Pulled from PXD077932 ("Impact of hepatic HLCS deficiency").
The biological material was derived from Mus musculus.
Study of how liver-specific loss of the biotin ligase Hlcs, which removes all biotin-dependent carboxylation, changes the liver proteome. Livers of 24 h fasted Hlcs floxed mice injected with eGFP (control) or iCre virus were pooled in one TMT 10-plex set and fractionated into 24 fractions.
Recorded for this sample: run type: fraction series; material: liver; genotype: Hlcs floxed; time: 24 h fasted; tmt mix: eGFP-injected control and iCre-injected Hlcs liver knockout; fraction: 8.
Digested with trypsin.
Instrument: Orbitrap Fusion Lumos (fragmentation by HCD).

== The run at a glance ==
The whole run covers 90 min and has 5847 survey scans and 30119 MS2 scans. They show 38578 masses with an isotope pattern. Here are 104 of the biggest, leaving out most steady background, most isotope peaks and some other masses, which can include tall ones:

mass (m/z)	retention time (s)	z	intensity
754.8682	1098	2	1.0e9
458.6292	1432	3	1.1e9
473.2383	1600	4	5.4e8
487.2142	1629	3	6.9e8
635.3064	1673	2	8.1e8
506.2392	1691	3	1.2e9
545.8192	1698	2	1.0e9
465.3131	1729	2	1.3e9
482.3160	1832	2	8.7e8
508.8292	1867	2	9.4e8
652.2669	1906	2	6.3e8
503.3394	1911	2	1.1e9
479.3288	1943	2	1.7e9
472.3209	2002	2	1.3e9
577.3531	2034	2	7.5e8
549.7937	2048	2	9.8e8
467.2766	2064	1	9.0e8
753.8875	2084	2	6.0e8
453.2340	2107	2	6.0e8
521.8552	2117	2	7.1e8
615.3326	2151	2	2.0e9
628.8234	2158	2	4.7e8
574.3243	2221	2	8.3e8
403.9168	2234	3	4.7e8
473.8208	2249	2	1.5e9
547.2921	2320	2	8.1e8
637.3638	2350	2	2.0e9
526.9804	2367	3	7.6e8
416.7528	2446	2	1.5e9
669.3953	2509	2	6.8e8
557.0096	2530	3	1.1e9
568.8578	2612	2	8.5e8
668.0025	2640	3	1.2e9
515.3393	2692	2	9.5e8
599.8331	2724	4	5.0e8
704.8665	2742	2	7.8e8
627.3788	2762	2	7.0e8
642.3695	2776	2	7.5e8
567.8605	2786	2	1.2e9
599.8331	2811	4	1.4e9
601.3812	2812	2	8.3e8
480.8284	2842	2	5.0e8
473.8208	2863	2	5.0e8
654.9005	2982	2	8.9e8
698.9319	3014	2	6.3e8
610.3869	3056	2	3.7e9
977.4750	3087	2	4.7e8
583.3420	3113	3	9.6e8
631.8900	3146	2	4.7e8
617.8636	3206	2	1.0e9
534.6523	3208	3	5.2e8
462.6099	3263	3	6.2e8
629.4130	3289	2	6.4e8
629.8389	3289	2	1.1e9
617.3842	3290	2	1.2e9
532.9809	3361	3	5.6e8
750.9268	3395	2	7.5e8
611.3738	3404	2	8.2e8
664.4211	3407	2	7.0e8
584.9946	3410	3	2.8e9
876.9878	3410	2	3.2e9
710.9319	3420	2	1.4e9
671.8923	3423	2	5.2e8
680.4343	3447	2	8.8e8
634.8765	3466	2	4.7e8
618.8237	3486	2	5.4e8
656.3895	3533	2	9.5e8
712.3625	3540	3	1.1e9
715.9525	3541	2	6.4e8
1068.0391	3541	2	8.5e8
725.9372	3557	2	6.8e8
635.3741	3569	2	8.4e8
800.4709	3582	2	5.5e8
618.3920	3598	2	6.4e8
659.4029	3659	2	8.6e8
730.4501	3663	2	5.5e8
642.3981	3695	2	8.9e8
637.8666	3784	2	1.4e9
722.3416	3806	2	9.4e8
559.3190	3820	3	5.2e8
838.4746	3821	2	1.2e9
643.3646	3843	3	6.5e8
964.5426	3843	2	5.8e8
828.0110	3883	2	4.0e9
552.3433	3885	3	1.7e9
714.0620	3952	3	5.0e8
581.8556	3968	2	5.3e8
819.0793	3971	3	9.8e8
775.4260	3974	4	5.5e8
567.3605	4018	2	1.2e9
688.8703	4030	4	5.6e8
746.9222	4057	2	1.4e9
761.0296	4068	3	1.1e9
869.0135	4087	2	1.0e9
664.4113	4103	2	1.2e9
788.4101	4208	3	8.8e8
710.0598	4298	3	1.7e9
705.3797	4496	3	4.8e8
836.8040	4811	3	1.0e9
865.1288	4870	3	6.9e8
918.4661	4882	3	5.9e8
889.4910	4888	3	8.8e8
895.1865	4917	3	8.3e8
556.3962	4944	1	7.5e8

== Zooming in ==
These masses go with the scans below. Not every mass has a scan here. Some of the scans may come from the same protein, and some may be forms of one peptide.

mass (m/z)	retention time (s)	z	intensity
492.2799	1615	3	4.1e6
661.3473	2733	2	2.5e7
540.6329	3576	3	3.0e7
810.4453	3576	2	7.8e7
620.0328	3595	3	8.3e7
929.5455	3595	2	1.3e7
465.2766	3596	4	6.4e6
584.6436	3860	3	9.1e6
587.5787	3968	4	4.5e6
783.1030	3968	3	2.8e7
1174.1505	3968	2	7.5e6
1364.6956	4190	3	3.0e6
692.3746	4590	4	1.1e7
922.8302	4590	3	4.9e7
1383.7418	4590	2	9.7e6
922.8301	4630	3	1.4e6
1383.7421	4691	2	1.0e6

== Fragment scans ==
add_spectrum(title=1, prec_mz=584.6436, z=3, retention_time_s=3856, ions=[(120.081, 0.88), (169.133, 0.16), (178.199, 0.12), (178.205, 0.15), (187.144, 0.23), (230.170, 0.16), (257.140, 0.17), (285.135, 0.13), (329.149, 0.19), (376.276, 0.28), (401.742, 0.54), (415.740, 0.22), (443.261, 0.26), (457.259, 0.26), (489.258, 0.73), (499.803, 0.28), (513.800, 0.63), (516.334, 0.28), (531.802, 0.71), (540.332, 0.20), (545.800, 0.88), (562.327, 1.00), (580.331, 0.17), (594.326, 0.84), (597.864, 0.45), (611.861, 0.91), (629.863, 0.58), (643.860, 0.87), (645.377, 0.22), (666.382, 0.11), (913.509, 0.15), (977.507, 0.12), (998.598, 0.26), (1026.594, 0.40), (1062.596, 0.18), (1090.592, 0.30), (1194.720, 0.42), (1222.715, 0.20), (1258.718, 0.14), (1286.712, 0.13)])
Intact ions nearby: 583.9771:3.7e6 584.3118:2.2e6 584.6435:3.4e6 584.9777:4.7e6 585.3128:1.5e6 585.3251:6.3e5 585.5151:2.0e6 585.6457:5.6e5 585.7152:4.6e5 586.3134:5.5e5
Assigned peaks: immonium F at 120.081; cleaved tag at 230.170; y2 at 329.149; b5++ at 415.740; b6++ at 489.258; b7++ at 545.800; b8++ at 594.326; b9++ at 643.860; b4-NH3 at 666.382; b6-CH4SO at 913.509; b6 at 977.507; b7-CH4SO at 1026.594; a7 at 1062.596; b7 at 1090.592; b9-CH4SO at 1222.715; a9 at 1258.718; b9 at 1286.712
Plausible peptides:
#1 (+229.16)-ARPEFM(+15.99)LPVHFY (probable, 95%)
Source protein: Glycogen phosphorylase, liver form (Pygl, Q9ET01)

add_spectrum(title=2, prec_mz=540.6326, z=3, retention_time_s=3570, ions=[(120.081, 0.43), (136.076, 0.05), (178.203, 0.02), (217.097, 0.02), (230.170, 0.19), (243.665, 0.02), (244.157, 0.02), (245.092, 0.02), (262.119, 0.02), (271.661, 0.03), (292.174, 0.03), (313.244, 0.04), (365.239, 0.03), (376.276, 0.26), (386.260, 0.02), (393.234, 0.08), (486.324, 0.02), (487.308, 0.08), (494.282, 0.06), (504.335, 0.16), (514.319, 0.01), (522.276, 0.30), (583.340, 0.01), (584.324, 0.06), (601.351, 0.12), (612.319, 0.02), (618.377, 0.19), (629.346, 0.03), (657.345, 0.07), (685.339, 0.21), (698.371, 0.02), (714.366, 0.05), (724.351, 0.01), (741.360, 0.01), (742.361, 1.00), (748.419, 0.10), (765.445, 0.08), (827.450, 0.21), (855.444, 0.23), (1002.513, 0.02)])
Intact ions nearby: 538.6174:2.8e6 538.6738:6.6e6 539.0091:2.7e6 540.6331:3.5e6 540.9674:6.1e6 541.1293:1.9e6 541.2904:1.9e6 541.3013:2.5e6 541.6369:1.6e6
Assigned peaks: immonium F at 120.081; immonium Y at 136.076; cleaved tag at 230.170; y2-NH3++ at 244.157; int. FN at 262.119; a1 at 365.239; y1 at 376.276; b1 at 393.234; y2-H2O at 486.324; y2-NH3 at 487.308; a2 at 494.282; y2 at 504.335; b2 at 522.276; y3-NH3 at 601.351; y3 at 618.377; a3 at 657.345; b3 at 685.339; a4 at 714.366; b4-H2O at 724.351; b4 at 742.361; y4-NH3 at 748.419; y4 at 765.445; a5 at 827.450; b5 at 855.444; b6 at 1002.513
Plausible peptides:
#1 (+229.16)-YEYGIFNQK(+229.16) (secure, 99%)
Source protein: Glycogen phosphorylase, liver form (Pygl, Q9ET01)

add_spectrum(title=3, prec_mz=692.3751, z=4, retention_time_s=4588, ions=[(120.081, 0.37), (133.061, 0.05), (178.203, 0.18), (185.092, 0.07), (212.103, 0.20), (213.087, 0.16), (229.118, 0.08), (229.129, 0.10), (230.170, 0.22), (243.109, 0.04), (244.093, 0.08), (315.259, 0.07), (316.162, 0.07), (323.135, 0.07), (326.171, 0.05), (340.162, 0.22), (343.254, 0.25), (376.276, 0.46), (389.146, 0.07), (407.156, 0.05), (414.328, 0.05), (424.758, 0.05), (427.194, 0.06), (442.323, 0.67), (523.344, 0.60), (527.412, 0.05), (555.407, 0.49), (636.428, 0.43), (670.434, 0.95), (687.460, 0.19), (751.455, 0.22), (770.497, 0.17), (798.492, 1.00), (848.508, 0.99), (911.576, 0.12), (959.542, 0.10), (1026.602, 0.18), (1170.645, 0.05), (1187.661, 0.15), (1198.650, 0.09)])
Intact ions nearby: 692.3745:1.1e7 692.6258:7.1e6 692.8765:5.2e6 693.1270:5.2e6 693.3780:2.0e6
Assigned peaks: immonium F at 120.081; int. SP at 185.092; int. PN at 212.103; int. PD at 213.087; int. ID at 229.118; cleaved tag at 230.170; int. NQ at 243.109; int. DQ at 244.093; a1 at 315.259; int. PDL at 326.171; int. PNQ at 340.162; b1 at 343.254; y1 at 376.276; a2 at 414.328; y5++ at 424.758; int. SPNQ at 427.194; b2 at 442.323; y2 at 523.344; a3 at 527.412; b3 at 555.407; y3 at 636.428; b4 at 670.434; y4 at 751.455; a5 at 770.497; b5 at 798.492; y5 at 848.508; b6 at 911.576; y6-NH3 at 959.542; b7 at 1026.602; y8-NH3 at 1170.645; y8 at 1187.661; b9 at 1198.650
Plausible peptides:
#1 (+229.16)-LVIDQIDN(+0.98)GFFSPNQPDLFK(+229.16) (probable, 95%)
Source protein: Glycogen phosphorylase, liver form (Pygl, Q9ET01)

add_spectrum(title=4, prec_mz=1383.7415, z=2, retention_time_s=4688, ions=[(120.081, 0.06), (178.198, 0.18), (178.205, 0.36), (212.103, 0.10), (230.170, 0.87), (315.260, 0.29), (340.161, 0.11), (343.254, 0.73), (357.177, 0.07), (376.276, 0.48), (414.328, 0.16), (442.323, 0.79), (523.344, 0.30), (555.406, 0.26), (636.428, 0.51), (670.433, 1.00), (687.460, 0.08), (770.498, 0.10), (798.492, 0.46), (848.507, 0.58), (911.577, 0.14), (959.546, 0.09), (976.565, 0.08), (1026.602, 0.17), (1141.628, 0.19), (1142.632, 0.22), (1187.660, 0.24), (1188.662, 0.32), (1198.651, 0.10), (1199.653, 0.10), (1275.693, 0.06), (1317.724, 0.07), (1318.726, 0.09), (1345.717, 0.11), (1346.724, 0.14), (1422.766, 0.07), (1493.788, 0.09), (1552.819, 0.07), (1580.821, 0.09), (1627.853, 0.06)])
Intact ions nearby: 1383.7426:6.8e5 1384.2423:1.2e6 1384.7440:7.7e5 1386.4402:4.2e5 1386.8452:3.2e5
The same neutral mass as scan 3, in a different charge state, but 2 min later. Recurring here: that scan's b6, b7, b9, y1, y2, y3, y5 and y8.
Assigned peaks: immonium F at 120.081; int. PN at 212.103; cleaved tag at 230.170; a1 at 315.260; int. PNQ at 340.161; b1 at 343.254; int. IDQ at 357.177; y1 at 376.276; a2 at 414.328; b2 at 442.323; y2 at 523.344; b3 at 555.406; y3 at 636.428; b4 at 670.433; a5 at 770.498; b5 at 798.492; y5 at 848.507; b6 at 911.577; y6-NH3 at 959.546; y6 at 976.565; b7 at 1026.602; b8 at 1141.628; b8 iso1 at 1142.632; y8 at 1187.660; y8 iso1 at 1188.662; b9 at 1198.651; b9 iso1 at 1199.653; a10 at 1317.724; a10 iso1 at 1318.726; b10 at 1345.717; b10 iso1 at 1346.724
Plausible peptides:
#1 (+229.16)-LVIDQIDN(+0.98)GFFSPNQPDLFK(+229.16) (secure, 99%)
Source protein: Glycogen phosphorylase, liver form (Pygl, Q9ET01)

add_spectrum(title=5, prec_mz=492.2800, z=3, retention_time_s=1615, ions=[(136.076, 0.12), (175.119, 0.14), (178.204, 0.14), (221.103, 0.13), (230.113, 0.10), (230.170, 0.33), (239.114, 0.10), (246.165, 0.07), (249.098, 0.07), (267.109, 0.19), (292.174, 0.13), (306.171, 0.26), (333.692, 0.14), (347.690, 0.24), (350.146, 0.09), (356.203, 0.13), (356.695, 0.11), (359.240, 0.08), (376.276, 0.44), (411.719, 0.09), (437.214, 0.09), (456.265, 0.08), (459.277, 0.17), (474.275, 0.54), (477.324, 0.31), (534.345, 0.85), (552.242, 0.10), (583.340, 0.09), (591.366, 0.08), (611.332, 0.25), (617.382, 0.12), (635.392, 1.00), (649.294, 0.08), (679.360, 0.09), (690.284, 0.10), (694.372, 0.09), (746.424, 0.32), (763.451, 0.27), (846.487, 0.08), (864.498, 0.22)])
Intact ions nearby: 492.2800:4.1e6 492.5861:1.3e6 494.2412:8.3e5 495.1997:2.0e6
Assigned peaks: no assignments
Plausible peptides: unassigned

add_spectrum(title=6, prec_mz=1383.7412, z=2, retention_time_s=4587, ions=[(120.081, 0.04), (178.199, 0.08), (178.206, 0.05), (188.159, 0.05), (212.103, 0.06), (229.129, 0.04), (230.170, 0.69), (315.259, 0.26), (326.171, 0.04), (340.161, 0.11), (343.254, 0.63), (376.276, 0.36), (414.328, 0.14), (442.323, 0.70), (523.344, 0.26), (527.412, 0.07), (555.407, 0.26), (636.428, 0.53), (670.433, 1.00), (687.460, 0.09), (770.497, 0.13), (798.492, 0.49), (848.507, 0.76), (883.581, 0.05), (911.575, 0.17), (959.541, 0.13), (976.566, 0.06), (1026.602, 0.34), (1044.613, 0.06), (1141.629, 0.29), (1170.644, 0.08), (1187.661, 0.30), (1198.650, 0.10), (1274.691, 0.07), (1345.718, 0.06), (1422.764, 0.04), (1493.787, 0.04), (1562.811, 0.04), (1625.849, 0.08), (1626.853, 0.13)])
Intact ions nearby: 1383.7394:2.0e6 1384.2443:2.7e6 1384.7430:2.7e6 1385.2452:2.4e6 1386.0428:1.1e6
Same precursor as scan 4, but 2 min earlier. Recurring here: scan 4's b9, b10, y1, y2, y3, y5, y6 and y8.
Assigned peaks: immonium F at 120.081; int. PN at 212.103; cleaved tag at 230.170; a1 at 315.259; int. PDL at 326.171; int. PNQ at 340.161; b1 at 343.254; y1 at 376.276; a2 at 414.328; b2 at 442.323; y2 at 523.344; a3 at 527.412; b3 at 555.407; y3 at 636.428; b4 at 670.433; a5 at 770.497; b5 at 798.492; y5 at 848.507; a6 at 883.581; b6 at 911.575; y6-NH3 at 959.541; y6 at 976.566; b7 at 1026.602; b8 at 1141.629; y8-NH3 at 1170.644; y8 at 1187.661; b9 at 1198.650; y9 at 1274.691; b10 at 1345.718; y12 at 1625.849; y12 iso1 at 1626.853
Plausible peptides:
#1 (+229.16)-LVIDQIDN(+0.98)GFFSPNQPDLFK(+229.16) (secure, 99%)
Source protein: Glycogen phosphorylase, liver form (Pygl, Q9ET01)

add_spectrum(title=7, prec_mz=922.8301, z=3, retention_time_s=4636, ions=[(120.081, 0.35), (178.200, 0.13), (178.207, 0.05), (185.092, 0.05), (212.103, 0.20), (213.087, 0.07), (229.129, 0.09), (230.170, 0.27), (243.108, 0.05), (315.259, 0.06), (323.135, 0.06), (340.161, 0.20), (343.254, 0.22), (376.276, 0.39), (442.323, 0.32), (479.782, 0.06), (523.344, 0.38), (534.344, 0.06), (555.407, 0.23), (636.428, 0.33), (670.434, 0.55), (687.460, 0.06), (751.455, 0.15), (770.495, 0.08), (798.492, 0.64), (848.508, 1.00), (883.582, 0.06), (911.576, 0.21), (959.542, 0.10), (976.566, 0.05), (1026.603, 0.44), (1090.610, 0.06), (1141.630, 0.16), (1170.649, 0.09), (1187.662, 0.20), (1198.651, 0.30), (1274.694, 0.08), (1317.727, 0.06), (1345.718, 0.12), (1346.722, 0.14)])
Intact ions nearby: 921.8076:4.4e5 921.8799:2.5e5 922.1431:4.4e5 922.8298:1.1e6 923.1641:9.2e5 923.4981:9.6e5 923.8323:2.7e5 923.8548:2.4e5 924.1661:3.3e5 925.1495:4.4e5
The same neutral mass as scan 4, at another charge. Shared peaks include scan 4's b9, b10, y1, y2, y3, y5, y6 and y8.
Assigned peaks: immonium F at 120.081; int. SP at 185.092; int. PN at 212.103; int. PD at 213.087; cleaved tag at 230.170; int. NQ at 243.108; a1 at 315.259; int. PNQ at 340.161; b1 at 343.254; y1 at 376.276; b2 at 442.323; y6-H2O++ at 479.782; y2 at 523.344; b3 at 555.407; y3 at 636.428; b4 at 670.434; y4 at 751.455; a5 at 770.495; b5 at 798.492; y5 at 848.508; a6 at 883.582; b6 at 911.576; y6-NH3 at 959.542; y6 at 976.566; b7 at 1026.603; y7 at 1090.610; b8 at 1141.630; a9 at 1170.649; y8 at 1187.662; b9 at 1198.651; y9 at 1274.694; a10 at 1317.727; b10 at 1345.718; b10 iso1 at 1346.722
Plausible peptides:
#1 (+229.16)-LVIDQIDN(+0.98)GFFSPNQPDLFK(+229.16) (secure, 99%)
Source protein: Glycogen phosphorylase, liver form (Pygl, Q9ET01)

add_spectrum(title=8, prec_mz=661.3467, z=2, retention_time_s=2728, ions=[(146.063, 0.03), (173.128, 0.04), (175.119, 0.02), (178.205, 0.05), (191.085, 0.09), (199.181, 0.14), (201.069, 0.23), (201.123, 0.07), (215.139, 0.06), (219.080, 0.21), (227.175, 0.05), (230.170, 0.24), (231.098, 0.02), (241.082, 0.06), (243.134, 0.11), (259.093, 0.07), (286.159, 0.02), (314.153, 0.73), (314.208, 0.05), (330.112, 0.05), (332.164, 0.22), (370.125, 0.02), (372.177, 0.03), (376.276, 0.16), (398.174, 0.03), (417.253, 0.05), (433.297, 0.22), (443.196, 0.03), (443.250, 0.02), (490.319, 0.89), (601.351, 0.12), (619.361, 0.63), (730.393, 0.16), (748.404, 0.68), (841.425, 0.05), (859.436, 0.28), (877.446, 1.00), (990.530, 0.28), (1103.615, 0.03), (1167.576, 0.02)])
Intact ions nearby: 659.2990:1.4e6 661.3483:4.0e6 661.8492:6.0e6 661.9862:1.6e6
Assigned peaks: int. SL-CO at 173.128; a2 at 191.085; int. LI-CO at 199.181; b2-H2O at 201.069; int. SL at 201.123; int. IE-CO at 215.139; b2 at 219.080; int. LI at 227.175; cleaved tag at 230.170; int. EE-CO at 231.098; int. EE-H2O at 241.082; int. IE at 243.134; int. EE at 259.093; b3-H2O at 314.153; int. SLI at 314.208; b3 at 332.164; int. IEE at 372.177; y1 at 376.276; y2 at 433.297; int. SLIE at 443.250; y3 at 490.319; y4-H2O at 601.351; y4 at 619.361; y5-H2O at 730.393; y5 at 748.404; y6-H2O at 859.436; y6 at 877.446; y7 at 990.530; y8 at 1103.615
Plausible peptides:
#1 MSLIEEEGGK(+229.16) (secure, 99%)
Source protein: Glycogen phosphorylase, liver form (Pygl, Q9ET01)

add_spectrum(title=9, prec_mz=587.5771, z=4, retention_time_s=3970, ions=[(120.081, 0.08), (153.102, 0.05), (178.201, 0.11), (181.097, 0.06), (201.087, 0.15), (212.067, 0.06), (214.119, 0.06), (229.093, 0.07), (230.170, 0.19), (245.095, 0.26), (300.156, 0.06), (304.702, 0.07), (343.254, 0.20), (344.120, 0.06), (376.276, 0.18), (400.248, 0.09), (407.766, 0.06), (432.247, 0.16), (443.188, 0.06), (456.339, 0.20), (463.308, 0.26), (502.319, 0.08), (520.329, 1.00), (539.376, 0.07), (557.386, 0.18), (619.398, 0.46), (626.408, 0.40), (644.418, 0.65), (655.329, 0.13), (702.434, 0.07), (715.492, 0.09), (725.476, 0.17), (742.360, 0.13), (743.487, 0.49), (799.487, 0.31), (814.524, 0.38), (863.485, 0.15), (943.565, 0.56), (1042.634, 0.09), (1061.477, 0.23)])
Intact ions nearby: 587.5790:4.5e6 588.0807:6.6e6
Assigned peaks: int. AE at 201.087; int. VN at 214.119; int. NN at 229.093; cleaved tag at 230.170; int. PM(+15.99) at 245.095; int. VAE at 300.156; b1 at 343.254; int. NND at 344.120; y1 at 376.276; y6-CH4SO++ at 400.248; y6++ at 432.247; int. VNND at 443.188; b2 at 456.339; y2 at 463.308; y3-H2O at 502.319; y3 at 520.329; b3-H2O at 539.376; b3 at 557.386; y4 at 619.398; b4-H2O at 626.408; b4 at 644.418; y5-CH4SO at 702.434; a5 at 715.492; b5-H2O at 725.476; b5 at 743.487; y6-CH4SO at 799.487; b6 at 814.524; y6 at 863.485; b7 at 943.565; b8 at 1042.634
Plausible peptides:
#1 (+229.16)-LITSVAEVVNNDPM(+15.99)VGSK(+229.16) (secure, 99%)
Source protein: Glycogen phosphorylase, liver form (Pygl, Q9ET01)

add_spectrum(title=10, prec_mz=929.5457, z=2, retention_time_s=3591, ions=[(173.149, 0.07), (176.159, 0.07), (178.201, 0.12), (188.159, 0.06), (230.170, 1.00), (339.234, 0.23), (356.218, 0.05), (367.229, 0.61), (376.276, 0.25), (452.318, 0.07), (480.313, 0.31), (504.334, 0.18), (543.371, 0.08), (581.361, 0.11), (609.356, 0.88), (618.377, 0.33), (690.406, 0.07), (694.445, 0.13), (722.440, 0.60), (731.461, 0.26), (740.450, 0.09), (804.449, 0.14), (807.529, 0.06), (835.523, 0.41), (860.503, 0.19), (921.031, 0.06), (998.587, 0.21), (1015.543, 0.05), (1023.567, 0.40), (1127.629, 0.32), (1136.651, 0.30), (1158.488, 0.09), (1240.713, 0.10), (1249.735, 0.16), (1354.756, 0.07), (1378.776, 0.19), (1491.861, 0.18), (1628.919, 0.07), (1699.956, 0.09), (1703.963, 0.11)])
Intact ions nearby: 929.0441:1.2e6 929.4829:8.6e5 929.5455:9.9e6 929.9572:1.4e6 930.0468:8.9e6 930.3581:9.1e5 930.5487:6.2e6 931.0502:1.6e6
Assigned peaks: cleaved tag at 230.170; a1 at 339.234; int. LEI at 356.218; b1 at 367.229; y1 at 376.276; a2 at 452.318; b2 at 480.313; y2 at 504.334; a3 at 581.361; b3 at 609.356; y3 at 618.377; a4 at 694.445; b4 at 722.440; y4 at 731.461; a5 at 807.529; b5 at 835.523; y5 at 860.503; precursor-NH3++ at 921.031; b6 at 998.587; y6 at 1023.567; b7 at 1127.629; y7 at 1136.651; b8 at 1240.713; y8 at 1249.735; b9 at 1354.756; y9 at 1378.776; y10 at 1491.861
Plausible peptides:
#1 (+229.16)-HLEIIYEINQK(+229.16) (secure, 99%)
Source protein: Glycogen phosphorylase, liver form (Pygl, Q9ET01)

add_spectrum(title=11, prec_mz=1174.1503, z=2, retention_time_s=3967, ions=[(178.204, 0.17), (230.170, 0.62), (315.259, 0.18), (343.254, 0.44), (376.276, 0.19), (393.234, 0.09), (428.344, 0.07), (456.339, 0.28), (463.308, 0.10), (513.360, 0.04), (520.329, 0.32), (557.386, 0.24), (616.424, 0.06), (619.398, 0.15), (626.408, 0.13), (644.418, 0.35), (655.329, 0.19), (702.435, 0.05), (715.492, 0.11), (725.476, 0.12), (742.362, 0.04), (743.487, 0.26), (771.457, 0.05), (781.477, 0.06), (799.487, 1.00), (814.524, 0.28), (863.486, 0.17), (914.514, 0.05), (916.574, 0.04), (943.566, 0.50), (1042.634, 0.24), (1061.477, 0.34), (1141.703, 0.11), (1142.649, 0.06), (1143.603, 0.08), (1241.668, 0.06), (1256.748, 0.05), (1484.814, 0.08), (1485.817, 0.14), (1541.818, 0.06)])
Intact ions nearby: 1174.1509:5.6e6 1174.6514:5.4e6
The same neutral mass as scan 9, at another charge and at about the same time. Shared peaks include scan 9's b6, b7, b8, y1, y2, y3, y4 and y6.
Assigned peaks: cleaved tag at 230.170; a1 at 315.259; b1 at 343.254; y1 at 376.276; a2 at 428.344; b2 at 456.339; y2 at 463.308; y3 at 520.329; b3 at 557.386; a4 at 616.424; y4 at 619.398; b4-H2O at 626.408; b4 at 644.418; y5-CH4SO at 702.435; a5 at 715.492; b5-H2O at 725.476; b5 at 743.487; y6-CH4SO at 799.487; b6 at 814.524; y6 at 863.486; y7-CH4SO at 914.514; b7 at 943.566; b8 at 1042.634; b9 at 1141.703; y10-CH4SO at 1241.668; b12 at 1484.814; b12 iso1 at 1485.817
Plausible peptides:
#1 (+229.16)-LITSVAEVVNNDPM(+15.99)VGSK(+229.16) (secure, 99%)
Source protein: Glycogen phosphorylase, liver form (Pygl, Q9ET01)

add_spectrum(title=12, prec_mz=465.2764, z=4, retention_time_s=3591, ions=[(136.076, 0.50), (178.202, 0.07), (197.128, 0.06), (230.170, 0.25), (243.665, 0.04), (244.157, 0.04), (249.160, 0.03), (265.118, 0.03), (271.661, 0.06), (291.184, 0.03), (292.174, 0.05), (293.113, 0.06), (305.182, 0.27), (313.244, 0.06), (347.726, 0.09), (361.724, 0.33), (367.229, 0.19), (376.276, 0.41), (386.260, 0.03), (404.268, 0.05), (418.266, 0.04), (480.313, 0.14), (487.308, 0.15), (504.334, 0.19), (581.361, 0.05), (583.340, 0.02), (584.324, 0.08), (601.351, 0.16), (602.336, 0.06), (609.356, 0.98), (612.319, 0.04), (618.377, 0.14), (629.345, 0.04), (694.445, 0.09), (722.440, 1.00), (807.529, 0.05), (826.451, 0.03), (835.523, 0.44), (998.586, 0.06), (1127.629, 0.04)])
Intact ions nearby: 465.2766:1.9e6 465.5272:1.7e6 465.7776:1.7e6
Same neutral mass as scan 10, at another charge and at about the same time. The peaks in common include that scan's b3, b4, b5, b6, b7, y1, y2 and y3.
Assigned peaks: immonium Y at 136.076; cleaved tag at 230.170; y2-NH3++ at 244.157; int. YE-CO at 265.118; int. YE at 293.113; b3++ at 305.182; b4++ at 361.724; b1 at 367.229; y1 at 376.276; b5++ at 418.266; b2 at 480.313; y2-NH3 at 487.308; y2 at 504.334; a3 at 581.361; y3-NH3 at 601.351; b3 at 609.356; y3 at 618.377; a4 at 694.445; b4 at 722.440; a5 at 807.529; b5 at 835.523; b6 at 998.586; b7 at 1127.629
Plausible peptides:
#1 (+229.16)-HLEIIYEINQK(+229.16) (secure, 99%)
Source protein: Glycogen phosphorylase, liver form (Pygl, Q9ET01)

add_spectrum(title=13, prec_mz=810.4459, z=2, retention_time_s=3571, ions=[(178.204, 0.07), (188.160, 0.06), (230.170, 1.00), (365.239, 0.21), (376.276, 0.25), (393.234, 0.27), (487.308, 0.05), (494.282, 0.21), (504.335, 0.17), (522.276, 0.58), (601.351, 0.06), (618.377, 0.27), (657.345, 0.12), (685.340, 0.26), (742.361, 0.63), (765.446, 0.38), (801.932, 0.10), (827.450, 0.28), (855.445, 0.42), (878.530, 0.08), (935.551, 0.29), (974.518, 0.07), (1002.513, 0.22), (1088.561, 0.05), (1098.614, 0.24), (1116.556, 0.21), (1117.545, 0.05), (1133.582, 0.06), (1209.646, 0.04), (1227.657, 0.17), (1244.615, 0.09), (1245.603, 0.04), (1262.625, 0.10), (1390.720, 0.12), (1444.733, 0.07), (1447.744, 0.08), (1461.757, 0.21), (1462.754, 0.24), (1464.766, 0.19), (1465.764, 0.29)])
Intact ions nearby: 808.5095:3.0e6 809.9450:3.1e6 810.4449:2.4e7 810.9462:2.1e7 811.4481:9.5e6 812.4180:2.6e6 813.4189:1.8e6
Same neutral mass as scan 2, in a different charge state and at about the same time. Recurring here: that scan's b3, b4, b5, b6, y1, y2, y3 and y4.
Assigned peaks: cleaved tag at 230.170; a1 at 365.239; y1 at 376.276; b1 at 393.234; y2-NH3 at 487.308; a2 at 494.282; y2 at 504.335; b2 at 522.276; y3-NH3 at 601.351; y3 at 618.377; a3 at 657.345; b3 at 685.340; b4 at 742.361; y4 at 765.446; precursor-NH3++ at 801.932; a5 at 827.450; b5 at 855.445; y5 at 878.530; y6 at 935.551; a6 at 974.518; b6 at 1002.513; a7 at 1088.561; y7 at 1098.614; b7 at 1116.556; y8-H2O at 1209.646; y8 at 1227.657; b8 at 1244.615
Plausible peptides:
#1 (+229.16)-YEYGIFNQK(+229.16) (secure, 99%)
Source protein: Glycogen phosphorylase, liver form (Pygl, Q9ET01)

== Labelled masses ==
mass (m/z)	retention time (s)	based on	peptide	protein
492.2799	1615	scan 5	no label	-
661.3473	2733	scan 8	MSLIEEEGGK(+229.16)	Pygl
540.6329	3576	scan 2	(+229.16)-YEYGIFNQK(+229.16)	Pygl
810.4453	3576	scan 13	(+229.16)-YEYGIFNQK(+229.16)	Pygl
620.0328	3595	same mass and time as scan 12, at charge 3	(+229.16)-HLEIIYEINQK(+229.16)	Pygl
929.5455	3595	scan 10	(+229.16)-HLEIIYEINQK(+229.16)	Pygl
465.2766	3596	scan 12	(+229.16)-HLEIIYEINQK(+229.16)	Pygl
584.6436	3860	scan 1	(+229.16)-ARPEFM(+15.99)LPVHFY	Pygl
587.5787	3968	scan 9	(+229.16)-LITSVAEVVNNDPM(+15.99)VGSK(+229.16)	Pygl
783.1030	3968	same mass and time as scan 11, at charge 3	(+229.16)-LITSVAEVVNNDPM(+15.99)VGSK(+229.16)	Pygl
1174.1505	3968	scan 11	(+229.16)-LITSVAEVVNNDPM(+15.99)VGSK(+229.16)	Pygl
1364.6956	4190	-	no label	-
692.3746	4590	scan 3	(+229.16)-LVIDQIDN(+0.98)GFFSPNQPDLFK(+229.16)	Pygl
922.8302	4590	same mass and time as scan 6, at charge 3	(+229.16)-LVIDQIDN(+0.98)GFFSPNQPDLFK(+229.16)	Pygl
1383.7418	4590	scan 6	(+229.16)-LVIDQIDN(+0.98)GFFSPNQPDLFK(+229.16)	Pygl
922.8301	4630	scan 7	(+229.16)-LVIDQIDN(+0.98)GFFSPNQPDLFK(+229.16)	Pygl
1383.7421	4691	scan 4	(+229.16)-LVIDQIDN(+0.98)GFFSPNQPDLFK(+229.16)	Pygl

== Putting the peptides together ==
- Scans 1, 2, 3, 4, 6, 7, 8, 9, 10, 11, 12 and 13: 6 peptides of Glycogen phosphorylase, liver form (Pygl, Q9ET01). These scans cover residues 162-170, 193-204, 400-410, 429-438, 623-640 and 741-760 of its 850 residues.